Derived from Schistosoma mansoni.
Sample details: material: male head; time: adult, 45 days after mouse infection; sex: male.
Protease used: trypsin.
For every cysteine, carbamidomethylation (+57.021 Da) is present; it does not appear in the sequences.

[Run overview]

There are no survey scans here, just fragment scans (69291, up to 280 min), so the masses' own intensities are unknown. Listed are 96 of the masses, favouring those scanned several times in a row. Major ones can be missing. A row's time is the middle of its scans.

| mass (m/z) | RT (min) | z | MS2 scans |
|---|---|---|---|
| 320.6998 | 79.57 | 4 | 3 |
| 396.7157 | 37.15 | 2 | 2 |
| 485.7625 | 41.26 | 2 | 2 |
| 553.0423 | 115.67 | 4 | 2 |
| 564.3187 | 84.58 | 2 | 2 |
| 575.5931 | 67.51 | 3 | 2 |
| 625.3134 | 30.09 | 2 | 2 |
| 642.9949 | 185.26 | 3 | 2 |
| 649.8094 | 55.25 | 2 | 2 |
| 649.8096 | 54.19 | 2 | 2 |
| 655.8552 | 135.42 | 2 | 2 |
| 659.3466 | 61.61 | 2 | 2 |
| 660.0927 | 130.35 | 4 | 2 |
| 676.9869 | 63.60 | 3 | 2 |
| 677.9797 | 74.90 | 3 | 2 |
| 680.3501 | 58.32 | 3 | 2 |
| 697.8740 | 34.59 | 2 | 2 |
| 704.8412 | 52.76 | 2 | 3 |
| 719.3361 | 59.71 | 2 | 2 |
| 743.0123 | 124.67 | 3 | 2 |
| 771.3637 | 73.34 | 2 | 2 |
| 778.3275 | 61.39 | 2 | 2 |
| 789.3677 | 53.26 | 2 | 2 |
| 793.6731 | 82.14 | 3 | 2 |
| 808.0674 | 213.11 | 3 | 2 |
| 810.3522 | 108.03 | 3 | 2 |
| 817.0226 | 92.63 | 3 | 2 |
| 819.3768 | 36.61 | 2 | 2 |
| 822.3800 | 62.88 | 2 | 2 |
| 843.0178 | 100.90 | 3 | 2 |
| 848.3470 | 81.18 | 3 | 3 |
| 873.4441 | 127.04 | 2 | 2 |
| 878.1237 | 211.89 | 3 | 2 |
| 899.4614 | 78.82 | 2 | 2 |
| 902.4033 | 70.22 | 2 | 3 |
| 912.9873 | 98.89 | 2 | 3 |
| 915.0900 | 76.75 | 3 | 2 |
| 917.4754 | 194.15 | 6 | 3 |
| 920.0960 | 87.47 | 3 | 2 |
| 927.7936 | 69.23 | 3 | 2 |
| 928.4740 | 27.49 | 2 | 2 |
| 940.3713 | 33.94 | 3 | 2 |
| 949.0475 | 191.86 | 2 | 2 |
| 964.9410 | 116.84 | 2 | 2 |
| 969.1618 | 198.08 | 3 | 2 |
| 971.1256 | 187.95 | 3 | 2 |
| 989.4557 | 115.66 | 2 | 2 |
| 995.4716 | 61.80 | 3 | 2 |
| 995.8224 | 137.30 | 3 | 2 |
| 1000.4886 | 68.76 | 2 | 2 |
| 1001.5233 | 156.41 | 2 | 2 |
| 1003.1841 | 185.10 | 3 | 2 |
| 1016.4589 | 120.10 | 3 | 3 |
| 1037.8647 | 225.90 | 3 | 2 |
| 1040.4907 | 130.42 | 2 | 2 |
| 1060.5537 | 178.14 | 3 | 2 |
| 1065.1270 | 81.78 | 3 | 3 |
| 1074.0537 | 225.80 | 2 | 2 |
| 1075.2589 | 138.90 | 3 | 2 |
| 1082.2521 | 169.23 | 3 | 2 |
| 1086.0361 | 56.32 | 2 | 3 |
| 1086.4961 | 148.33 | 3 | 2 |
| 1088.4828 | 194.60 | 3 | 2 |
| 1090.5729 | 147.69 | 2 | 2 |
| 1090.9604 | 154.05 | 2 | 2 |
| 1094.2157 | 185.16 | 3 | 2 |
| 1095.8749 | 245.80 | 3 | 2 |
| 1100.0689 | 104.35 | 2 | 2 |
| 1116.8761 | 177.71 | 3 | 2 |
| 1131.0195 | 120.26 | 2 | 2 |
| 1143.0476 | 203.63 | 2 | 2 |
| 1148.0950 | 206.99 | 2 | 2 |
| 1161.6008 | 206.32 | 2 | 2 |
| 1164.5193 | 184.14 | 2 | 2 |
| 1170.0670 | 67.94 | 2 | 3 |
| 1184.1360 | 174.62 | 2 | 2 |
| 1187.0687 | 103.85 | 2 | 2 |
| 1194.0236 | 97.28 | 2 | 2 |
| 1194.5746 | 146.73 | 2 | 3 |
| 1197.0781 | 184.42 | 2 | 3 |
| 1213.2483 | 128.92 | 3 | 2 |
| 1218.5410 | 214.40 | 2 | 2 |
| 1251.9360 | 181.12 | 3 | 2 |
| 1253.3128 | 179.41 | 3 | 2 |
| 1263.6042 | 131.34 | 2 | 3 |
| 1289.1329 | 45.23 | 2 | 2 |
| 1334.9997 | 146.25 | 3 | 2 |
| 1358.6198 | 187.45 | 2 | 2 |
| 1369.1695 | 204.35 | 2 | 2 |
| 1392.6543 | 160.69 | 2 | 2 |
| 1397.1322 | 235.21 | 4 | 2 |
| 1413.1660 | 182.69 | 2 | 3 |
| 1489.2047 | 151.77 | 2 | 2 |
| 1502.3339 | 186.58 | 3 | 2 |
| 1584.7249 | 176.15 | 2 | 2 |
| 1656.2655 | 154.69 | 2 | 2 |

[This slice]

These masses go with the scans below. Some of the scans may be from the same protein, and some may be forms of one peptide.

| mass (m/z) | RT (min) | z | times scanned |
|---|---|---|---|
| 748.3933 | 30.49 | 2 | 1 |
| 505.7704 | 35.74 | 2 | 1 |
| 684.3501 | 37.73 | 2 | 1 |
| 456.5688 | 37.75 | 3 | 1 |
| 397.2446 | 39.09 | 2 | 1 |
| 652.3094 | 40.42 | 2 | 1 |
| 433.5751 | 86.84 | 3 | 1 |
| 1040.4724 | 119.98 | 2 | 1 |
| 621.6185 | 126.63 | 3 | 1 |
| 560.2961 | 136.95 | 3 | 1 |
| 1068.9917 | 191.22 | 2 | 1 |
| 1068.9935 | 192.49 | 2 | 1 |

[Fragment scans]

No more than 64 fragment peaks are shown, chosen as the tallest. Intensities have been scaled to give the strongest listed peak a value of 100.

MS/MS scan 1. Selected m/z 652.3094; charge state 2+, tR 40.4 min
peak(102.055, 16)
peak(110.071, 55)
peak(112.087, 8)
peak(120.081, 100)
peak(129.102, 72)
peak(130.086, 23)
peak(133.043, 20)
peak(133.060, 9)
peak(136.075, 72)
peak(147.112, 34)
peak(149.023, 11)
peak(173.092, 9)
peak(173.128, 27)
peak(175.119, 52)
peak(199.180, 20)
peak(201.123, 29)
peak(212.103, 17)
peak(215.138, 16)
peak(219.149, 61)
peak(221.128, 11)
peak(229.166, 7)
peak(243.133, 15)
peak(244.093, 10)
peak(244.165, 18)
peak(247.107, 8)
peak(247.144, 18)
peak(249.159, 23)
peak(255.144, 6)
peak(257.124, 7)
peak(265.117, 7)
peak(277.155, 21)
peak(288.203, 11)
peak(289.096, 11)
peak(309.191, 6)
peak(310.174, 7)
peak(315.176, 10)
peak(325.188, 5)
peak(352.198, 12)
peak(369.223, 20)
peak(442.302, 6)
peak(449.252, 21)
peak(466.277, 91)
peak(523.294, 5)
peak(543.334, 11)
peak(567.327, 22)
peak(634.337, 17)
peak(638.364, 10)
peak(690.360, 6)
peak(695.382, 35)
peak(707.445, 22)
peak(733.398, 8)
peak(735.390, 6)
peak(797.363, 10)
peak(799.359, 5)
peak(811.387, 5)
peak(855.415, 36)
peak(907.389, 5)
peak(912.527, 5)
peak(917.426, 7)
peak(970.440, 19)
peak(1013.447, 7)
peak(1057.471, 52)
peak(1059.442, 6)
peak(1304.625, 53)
Ranking:
- VFSDCGATPPPR 0.99
Peaks accounted for: R-NH3 immonium at 112.087, F immonium at 120.081, C(cam) immonium at 133.043, internal AT at 173.092, y_1+ at 175.119, a_2+ at 219.149, b_2+ at 247.144, y_2-NH3+ at 255.144, internal CGA at 289.096, y_3-NH3+ at 352.198, y_3+ at 369.223, y_4-NH3+ at 449.252, y_4+ at 466.277, y_5+ at 567.327, y_6+ at 638.364, y_7+ at 695.382, y_8+ at 855.415, y_9+ at 970.440, y_10+ at 1057.471

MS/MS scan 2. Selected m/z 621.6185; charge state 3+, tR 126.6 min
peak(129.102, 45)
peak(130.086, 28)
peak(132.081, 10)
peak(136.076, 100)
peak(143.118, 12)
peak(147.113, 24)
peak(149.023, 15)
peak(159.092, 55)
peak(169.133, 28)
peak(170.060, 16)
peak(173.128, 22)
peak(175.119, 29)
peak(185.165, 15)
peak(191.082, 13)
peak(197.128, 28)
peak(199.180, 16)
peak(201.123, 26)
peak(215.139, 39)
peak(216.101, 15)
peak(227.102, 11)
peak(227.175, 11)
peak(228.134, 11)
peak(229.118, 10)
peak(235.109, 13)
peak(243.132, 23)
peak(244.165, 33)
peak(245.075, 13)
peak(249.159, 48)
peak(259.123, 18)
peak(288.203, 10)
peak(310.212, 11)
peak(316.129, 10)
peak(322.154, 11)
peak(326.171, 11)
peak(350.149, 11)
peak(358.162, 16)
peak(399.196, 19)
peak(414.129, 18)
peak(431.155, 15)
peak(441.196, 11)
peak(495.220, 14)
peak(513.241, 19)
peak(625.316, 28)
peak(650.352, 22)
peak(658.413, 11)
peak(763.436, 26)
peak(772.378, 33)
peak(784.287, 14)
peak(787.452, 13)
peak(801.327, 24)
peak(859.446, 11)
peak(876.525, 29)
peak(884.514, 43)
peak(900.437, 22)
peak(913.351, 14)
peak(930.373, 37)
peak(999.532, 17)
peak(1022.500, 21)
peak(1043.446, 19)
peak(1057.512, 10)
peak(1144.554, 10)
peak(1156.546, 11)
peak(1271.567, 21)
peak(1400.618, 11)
Ranking:
- IYWEDLLECQNHDK 0.99
Peaks accounted for: y_1-H2O+ at 129.102, y_1-NH3+ at 130.086, Y immonium at 136.076, y_1+ at 147.113, W immonium at 159.092, a_2+ at 249.159, internal EDL at 358.162, y_3+ at 399.196, internal WED at 431.155, y_4+ at 513.241, y_6+ at 801.327, y_7-NH3+ at 913.351, y_7+ at 930.373, y_8+ at 1043.446, y_9+ at 1156.546, y_10+ at 1271.567, y_11+ at 1400.618

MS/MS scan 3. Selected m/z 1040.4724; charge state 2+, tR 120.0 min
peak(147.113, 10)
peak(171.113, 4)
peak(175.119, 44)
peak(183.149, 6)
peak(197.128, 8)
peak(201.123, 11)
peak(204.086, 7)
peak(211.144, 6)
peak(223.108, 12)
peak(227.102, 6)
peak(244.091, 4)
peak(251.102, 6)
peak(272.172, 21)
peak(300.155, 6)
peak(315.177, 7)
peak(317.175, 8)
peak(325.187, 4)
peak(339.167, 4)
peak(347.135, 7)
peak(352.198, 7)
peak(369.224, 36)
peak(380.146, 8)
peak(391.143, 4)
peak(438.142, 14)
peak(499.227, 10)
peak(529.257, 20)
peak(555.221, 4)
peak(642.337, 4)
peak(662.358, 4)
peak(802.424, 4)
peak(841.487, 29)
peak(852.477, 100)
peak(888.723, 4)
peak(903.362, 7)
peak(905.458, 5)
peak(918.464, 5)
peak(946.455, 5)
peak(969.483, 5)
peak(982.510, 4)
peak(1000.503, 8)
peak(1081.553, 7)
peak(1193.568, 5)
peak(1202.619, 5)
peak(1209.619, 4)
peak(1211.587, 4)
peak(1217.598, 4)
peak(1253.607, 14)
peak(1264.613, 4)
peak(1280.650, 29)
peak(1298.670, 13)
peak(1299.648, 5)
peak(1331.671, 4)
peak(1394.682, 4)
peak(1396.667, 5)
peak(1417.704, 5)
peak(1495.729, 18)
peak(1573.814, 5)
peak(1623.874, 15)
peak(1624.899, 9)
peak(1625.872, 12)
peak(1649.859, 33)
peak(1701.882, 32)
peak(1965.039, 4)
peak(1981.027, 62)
Ranking:
- NYCFTNAQNDPLLCPPR 0.99
Peaks accounted for: y_1+ at 175.119, internal PL-CO at 183.149, internal PL at 211.144, y_2+ at 272.172, y_3-NH3+ at 352.198, y_3+ at 369.224, b_3+ at 438.142, y_4+ at 529.257, y_5+ at 642.337, y_7+ at 852.477, y_9+ at 1081.553, y_10+ at 1209.619, y_11+ at 1280.650, y_12+ at 1394.682, y_13+ at 1495.729

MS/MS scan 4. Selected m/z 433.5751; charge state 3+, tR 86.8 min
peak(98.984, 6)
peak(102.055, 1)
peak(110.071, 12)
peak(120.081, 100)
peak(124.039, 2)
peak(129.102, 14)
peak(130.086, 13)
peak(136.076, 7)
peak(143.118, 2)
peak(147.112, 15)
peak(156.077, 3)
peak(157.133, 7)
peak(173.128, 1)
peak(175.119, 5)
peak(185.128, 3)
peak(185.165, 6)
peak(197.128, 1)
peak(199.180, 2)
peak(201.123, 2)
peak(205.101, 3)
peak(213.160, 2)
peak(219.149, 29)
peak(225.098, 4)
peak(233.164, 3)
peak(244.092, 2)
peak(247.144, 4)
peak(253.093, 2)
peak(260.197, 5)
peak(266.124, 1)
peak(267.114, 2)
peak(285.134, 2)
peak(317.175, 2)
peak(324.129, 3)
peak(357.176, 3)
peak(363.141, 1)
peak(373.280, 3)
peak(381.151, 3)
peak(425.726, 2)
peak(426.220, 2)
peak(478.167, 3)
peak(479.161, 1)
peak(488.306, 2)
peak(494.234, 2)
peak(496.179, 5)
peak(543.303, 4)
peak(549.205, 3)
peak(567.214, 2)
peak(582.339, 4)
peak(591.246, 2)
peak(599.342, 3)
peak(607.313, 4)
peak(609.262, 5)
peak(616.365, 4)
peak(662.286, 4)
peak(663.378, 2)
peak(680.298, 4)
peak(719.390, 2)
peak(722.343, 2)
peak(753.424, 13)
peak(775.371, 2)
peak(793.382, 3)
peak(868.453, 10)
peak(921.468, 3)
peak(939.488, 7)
Ranking: unknown

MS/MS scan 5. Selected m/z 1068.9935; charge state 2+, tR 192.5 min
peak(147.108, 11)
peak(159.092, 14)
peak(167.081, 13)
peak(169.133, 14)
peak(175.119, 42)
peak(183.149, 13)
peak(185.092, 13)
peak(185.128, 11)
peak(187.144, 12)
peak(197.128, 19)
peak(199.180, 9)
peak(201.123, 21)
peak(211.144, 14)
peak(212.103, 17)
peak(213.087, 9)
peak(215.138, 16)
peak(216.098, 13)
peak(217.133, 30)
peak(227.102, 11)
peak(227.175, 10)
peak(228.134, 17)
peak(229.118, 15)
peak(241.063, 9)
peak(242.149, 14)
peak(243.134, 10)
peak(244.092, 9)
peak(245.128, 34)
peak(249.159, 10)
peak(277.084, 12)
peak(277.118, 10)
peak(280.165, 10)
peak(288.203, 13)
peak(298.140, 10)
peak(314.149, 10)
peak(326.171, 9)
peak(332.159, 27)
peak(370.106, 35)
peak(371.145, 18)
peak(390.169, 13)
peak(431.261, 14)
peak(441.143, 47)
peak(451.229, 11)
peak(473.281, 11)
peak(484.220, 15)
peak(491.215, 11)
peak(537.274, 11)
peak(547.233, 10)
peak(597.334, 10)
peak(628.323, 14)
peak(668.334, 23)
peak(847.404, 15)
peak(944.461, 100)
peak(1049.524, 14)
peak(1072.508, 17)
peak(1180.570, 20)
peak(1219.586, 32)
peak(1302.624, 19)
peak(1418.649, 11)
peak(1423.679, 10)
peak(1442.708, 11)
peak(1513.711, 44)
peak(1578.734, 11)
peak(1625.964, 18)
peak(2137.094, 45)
Ranking:
- DIPFSPNM(+15.99)FQPFYNFTR 0.99
Peaks accounted for: y_1+ at 175.119, a_2+ at 201.123, b_2+ at 229.118, internal PFS-H2O at 314.149, b_3+ at 326.171, internal PFS at 332.159, y_4+ at 537.274, y_6+ at 847.404, y_7+ at 944.461, y_8+ at 1072.508, y_9+ at 1219.586, y_10-CH4SO+ at 1302.624, y_12-CH4SO+ at 1513.711

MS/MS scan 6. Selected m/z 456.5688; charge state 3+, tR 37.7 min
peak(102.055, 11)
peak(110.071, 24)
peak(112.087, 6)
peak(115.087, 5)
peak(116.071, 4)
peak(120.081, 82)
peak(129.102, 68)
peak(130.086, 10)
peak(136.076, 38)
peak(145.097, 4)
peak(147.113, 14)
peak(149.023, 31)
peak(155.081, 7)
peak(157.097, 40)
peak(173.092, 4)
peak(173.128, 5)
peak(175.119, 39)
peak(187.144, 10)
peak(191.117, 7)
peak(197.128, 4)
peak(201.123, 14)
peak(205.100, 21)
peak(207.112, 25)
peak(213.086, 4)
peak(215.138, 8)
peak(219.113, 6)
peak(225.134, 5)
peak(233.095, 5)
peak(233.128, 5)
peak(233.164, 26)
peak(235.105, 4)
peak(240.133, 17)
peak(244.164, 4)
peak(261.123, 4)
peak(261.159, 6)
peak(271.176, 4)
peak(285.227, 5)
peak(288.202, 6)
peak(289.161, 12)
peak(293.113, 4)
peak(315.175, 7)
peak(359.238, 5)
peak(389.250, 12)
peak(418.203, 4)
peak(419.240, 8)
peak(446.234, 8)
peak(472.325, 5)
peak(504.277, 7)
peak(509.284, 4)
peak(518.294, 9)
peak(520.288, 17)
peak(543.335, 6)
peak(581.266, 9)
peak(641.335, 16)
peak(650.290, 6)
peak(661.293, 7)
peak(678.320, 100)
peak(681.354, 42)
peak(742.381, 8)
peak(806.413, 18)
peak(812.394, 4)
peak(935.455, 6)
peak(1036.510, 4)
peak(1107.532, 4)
Ranking:
- IFATEKPYEGGR 0.99
Peaks accounted for: E immonium at 102.055, R-NH3 immonium at 112.087, F immonium at 120.081, Y immonium at 136.076, y_1+ at 175.119, a_2+ at 233.164, b_2+ at 261.159, y_3+ at 289.161, y_4+ at 418.203, y_5+ at 581.266, y_6-NH3+ at 661.293, y_6+ at 678.320, y_7+ at 806.413, y_8+ at 935.455, y_9+ at 1036.510, y_10+ at 1107.532

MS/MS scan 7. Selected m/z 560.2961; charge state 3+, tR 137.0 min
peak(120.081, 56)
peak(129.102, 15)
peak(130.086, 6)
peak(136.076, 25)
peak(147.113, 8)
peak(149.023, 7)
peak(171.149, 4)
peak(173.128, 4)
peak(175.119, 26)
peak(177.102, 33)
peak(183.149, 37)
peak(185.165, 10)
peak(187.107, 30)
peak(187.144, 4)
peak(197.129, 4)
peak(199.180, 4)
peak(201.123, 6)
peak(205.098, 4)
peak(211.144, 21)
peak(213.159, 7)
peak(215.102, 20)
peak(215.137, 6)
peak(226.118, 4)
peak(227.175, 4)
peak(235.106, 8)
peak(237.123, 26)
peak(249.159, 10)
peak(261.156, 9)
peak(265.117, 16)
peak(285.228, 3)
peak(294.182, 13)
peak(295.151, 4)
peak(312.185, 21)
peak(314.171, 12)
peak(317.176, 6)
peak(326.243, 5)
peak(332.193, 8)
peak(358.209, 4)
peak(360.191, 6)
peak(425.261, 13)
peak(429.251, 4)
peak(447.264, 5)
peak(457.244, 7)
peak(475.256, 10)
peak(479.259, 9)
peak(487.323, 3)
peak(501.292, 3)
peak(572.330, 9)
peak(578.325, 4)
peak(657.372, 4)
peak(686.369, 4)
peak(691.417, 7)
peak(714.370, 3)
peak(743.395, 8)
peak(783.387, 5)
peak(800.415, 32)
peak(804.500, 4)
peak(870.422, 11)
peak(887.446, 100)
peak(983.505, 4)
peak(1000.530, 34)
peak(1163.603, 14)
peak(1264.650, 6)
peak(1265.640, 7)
Ranking:
- GFPLTYISGGNFLHR 0.99
Peaks accounted for: F immonium at 120.081, Y immonium at 136.076, internal IS-CO at 173.128, y_1+ at 175.119, a_2+ at 177.102, internal PL-CO at 183.149, internal LT-CO at 187.144, internal LT-H2O at 197.129, internal IS at 201.123, b_2+ at 205.098, internal PL at 211.144, internal LT at 215.137, internal TY-CO at 237.123, internal TY at 265.117, y_2-NH3+ at 295.151, y_3+ at 425.261, internal PLTY at 475.256, y_4+ at 572.330, y_5+ at 686.369, y_6+ at 743.395, y_7-NH3+ at 783.387, y_7+ at 800.415, y_8-NH3+ at 870.422, y_8+ at 887.446, y_9-NH3+ at 983.505, y_9+ at 1000.530, y_10+ at 1163.603, y_11+ at 1264.650

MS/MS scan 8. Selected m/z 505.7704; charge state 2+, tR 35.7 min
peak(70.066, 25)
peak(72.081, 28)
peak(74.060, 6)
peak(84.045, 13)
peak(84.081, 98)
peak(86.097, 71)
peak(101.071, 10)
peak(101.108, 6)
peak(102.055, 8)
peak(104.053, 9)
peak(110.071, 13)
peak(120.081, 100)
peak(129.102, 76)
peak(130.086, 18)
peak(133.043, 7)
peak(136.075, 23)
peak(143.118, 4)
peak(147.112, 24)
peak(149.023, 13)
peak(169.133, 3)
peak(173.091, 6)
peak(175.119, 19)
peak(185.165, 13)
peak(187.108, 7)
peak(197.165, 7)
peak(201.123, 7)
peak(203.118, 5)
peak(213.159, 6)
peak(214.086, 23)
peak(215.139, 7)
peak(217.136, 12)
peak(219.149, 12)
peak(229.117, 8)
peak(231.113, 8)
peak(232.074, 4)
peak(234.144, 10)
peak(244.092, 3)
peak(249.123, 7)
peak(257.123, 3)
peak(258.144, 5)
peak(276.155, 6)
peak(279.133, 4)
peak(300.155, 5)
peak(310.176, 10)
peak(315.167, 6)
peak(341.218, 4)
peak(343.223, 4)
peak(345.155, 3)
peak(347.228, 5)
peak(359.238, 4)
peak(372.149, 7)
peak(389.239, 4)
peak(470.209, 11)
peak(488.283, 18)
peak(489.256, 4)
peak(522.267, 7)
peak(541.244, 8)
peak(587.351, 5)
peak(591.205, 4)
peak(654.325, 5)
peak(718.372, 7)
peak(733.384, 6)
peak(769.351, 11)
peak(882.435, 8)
Ranking:
- KLDIACYK 0.99
Peaks accounted for: K-NH3 immonium at 84.081, L/I immonium at 86.097, a_1+ at 101.108, y_1-H2O+ at 129.102, y_1-NH3+ at 130.086, C(cam) immonium at 133.043, Y immonium at 136.075, y_1+ at 147.112, internal DIA at 300.155, y_2+ at 310.176, internal IAC at 345.155, y_3+ at 470.209, y_4+ at 541.244, y_5+ at 654.325, y_6+ at 769.351, y_7+ at 882.435

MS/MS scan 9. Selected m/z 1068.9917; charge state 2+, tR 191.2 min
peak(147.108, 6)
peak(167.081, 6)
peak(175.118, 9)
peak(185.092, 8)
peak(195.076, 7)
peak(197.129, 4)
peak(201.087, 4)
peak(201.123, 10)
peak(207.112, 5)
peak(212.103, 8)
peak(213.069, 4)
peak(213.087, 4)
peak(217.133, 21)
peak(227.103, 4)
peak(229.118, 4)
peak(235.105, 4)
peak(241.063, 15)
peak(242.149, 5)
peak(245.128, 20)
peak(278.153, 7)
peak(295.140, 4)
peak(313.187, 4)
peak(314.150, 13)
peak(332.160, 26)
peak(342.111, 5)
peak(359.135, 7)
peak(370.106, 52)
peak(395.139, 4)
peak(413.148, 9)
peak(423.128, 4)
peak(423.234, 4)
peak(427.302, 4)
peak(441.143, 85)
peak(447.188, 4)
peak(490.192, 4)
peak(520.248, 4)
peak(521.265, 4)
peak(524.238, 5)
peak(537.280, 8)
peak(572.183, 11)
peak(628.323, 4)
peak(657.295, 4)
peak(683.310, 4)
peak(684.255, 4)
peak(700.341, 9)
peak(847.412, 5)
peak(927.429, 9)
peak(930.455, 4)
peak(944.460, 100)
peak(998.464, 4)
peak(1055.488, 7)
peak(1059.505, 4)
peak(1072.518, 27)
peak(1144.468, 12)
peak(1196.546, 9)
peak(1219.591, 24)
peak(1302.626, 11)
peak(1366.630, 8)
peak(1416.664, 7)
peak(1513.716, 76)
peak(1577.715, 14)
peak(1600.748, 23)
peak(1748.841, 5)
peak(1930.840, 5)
The same precursor as scan 5. Recurring here: that scan's b_2+, y_1+, y_4+, y_6+, y_7+, y_8+ and y_9+.
Ranking:
- DIPFSPNM(+15.99)FQPFYNFTR 0.99
Peaks accounted for: y_1+ at 175.118, a_2+ at 201.123, b_2+ at 229.118, internal PFS-H2O at 314.150, internal PFS at 332.160, internal PNM(+15.99) at 359.135, y_3+ at 423.234, y_4-NH3+ at 520.248, y_4+ at 537.280, y_5-NH3+ at 683.310, y_5+ at 700.341, y_6+ at 847.412, y_7-NH3+ at 927.429, y_7+ at 944.460, y_8-NH3+ at 1055.488, y_8+ at 1072.518, y_9+ at 1219.591, y_10-CH4SO+ at 1302.626, y_10+ at 1366.630, y_11-CH4SO+ at 1416.664, y_12-CH4SO+ at 1513.716, y_12+ at 1577.715, y_13-CH4SO+ at 1600.748

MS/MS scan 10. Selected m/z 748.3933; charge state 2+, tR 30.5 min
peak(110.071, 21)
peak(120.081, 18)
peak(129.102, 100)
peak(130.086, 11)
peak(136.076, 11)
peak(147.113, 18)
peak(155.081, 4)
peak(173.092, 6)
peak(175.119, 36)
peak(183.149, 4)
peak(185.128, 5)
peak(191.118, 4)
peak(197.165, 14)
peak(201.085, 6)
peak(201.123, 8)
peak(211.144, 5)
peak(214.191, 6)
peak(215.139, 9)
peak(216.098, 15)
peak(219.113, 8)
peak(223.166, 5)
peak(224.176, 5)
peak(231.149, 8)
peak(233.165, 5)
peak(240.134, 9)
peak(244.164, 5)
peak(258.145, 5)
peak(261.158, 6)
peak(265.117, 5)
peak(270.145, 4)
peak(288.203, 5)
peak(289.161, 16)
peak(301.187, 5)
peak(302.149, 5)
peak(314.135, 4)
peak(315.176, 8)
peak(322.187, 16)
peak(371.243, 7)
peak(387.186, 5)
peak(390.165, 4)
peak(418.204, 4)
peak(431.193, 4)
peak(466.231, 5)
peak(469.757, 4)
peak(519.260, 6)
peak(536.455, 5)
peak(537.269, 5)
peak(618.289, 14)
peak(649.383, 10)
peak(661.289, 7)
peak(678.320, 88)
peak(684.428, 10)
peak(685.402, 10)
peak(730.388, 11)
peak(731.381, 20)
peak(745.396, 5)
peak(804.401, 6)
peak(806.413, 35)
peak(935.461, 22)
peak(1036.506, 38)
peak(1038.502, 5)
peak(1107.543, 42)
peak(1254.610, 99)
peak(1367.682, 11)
Relative to scan 6, the neutral mass is about 128.09 Da heavier. The peaks in common include that scan's y_1+, y_3+, y_4+, y_6+, y_7+, y_8+, y_9+ and y_10+.
Ranking:
- KIFATEKPYEGGR 0.90
Peaks accounted for: F immonium at 120.081, Y immonium at 136.076, internal AT-H2O at 155.081, internal AT at 173.092, y_1+ at 175.119, internal FA-CO at 191.118, a_2+ at 214.191, internal FA at 219.113, b_2-H2O+ at 224.176, internal IF-CO at 233.165, internal EK-H2O at 240.134, internal EK at 258.145, internal IF at 261.158, y_3+ at 289.161, b_3-H2O+ at 371.243, internal PYE at 390.165, y_4+ at 418.204, y_6-NH3+ at 661.289, y_6+ at 678.320, y_7+ at 806.413, y_8+ at 935.461, y_9+ at 1036.506, y_10+ at 1107.543, y_11+ at 1254.610, y_12+ at 1367.682

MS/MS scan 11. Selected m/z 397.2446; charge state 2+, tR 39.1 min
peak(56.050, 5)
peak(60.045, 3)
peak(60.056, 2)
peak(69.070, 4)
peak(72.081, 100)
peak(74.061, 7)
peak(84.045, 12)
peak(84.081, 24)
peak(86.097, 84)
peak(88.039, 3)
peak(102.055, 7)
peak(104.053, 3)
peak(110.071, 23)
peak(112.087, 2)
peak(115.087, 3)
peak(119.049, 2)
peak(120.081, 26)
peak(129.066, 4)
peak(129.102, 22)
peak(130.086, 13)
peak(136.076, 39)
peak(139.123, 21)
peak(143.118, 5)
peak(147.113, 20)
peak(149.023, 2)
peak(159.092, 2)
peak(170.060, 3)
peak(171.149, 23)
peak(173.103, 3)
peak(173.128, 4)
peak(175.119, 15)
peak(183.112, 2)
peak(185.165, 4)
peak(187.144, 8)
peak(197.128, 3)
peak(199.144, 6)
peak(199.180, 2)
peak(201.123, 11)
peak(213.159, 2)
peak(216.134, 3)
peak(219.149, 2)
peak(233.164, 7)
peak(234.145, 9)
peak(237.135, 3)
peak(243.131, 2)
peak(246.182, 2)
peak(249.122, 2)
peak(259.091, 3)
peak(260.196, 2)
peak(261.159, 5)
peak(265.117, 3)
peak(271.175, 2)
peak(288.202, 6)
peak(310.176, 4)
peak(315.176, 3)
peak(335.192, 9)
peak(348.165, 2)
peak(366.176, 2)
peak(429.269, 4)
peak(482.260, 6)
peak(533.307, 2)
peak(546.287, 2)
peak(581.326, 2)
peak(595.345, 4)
Ranking:
- VVIFTSK 0.80
Peaks accounted for: S immonium at 60.045, V immonium at 72.081, T immonium at 74.061, K-NH3 immonium at 84.081, L/I immonium at 86.097, F immonium at 120.081, y_1-H2O+ at 129.102, y_1-NH3+ at 130.086, y_1+ at 147.113, a_2+ at 171.149, internal VI-CO at 185.165, b_2+ at 199.144, internal VI at 213.159, y_2-H2O+ at 216.134, internal IF-CO at 233.164, y_2+ at 234.145, internal FT at 249.122, internal IF at 261.159, y_3+ at 335.192, y_4+ at 482.260, y_5+ at 595.345

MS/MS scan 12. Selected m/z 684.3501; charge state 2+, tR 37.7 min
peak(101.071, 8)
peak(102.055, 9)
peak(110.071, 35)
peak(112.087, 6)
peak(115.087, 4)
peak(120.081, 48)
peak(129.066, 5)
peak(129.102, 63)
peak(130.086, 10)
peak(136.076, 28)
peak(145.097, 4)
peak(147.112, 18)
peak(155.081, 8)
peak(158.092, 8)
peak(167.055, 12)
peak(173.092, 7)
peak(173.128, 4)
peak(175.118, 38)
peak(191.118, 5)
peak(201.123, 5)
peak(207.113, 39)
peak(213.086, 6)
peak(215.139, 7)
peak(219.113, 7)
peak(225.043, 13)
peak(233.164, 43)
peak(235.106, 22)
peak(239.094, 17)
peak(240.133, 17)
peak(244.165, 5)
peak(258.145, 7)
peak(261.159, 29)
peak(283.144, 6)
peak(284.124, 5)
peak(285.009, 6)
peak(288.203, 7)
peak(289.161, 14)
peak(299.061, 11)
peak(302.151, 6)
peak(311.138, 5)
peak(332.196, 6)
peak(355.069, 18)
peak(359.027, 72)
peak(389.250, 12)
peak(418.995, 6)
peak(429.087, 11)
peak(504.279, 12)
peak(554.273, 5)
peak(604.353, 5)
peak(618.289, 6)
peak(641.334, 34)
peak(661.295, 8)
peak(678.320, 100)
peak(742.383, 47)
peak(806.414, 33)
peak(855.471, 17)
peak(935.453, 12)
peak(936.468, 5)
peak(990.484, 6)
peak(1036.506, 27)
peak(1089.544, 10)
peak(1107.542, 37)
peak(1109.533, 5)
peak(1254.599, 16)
The same neutral mass as scan 6, in a different charge state and at about the same time. Recurring here: that scan's b_2+, y_1+, y_3+, y_6+, y_7+, y_8+, y_9+ and y_10+.
Ranking:
- IFATEKPYEGGR 0.99
Peaks accounted for: E immonium at 102.055, R-NH3 immonium at 112.087, F immonium at 120.081, Y immonium at 136.076, internal AT-CO at 145.097, internal AT-H2O at 155.081, y_1-NH3+ at 158.092, internal AT at 173.092, y_1+ at 175.118, internal FA-CO at 191.118, internal FA at 219.113, a_2+ at 233.164, internal EK-H2O at 240.133, internal EK at 258.145, b_2+ at 261.159, y_3+ at 289.161, b_3+ at 332.196, y_10++ at 554.273, y_6-NH3+ at 661.295, y_6+ at 678.320, y_7+ at 806.414, y_8+ at 935.453, y_9+ at 1036.506, y_10+ at 1107.542, y_11+ at 1254.599

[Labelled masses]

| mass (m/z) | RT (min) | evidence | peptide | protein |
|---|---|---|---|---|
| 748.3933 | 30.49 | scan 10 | KIFATEKPYEGGR | NADH dehydrogenase [ubiquinone] iron-sulfur protein 5 (G4VNQ8) |
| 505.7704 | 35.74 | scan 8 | KLDIACYK | Guanine nucleotide-binding protein subunit gamma (G4VPE9) |
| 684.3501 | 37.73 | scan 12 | IFATEKPYEGGR | NADH dehydrogenase [ubiquinone] iron-sulfur protein 5 (G4VNQ8) |
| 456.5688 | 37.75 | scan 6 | IFATEKPYEGGR | NADH dehydrogenase [ubiquinone] iron-sulfur protein 5 (G4VNQ8) |
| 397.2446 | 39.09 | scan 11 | VVIFTSK (uncertain) | Heterogeneous nuclear ribonucleoprotein l (Hnrnp l), putative (A0A3Q0KBW8), if the peptide is right |
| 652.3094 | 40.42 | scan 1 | VFSDCGATPPPR | Heterogeneous nuclear ribonucleoprotein l (Hnrnp l), putative (A0A3Q0KBW8) |
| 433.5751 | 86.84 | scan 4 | no label | - |
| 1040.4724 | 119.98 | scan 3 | NYCFTNAQNDPLLCPPR | Guanine nucleotide-binding protein subunit gamma (G4VPE9) |
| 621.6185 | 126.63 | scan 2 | IYWEDLLECQNHDK | NADH dehydrogenase [ubiquinone] iron-sulfur protein 5 (G4VNQ8) |
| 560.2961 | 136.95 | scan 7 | GFPLTYISGGNFLHR | NADH dehydrogenase [ubiquinone] iron-sulfur protein 5 (G4VNQ8) |
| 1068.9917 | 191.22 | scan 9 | DIPFSPNM(+15.99)FQPFYNFTR | NADH dehydrogenase [ubiquinone] iron-sulfur protein 5 (G4VNQ8) |
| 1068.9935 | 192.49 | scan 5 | DIPFSPNM(+15.99)FQPFYNFTR | NADH dehydrogenase [ubiquinone] iron-sulfur protein 5 (G4VNQ8) |

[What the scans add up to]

- Scans 2, 5, 6, 7, 9, 10 and 12: 5 peptides of NADH dehydrogenase [ubiquinone] iron-sulfur protein 5 (G4VNQ8). These scans cover residues 28-72 and 123-136 of its 169 residues.
- Scans 3 and 8: 2 peptides of Guanine nucleotide-binding protein subunit gamma (G4VPE9). These scans cover residues 24-31 and 50-66 of its 79 residues.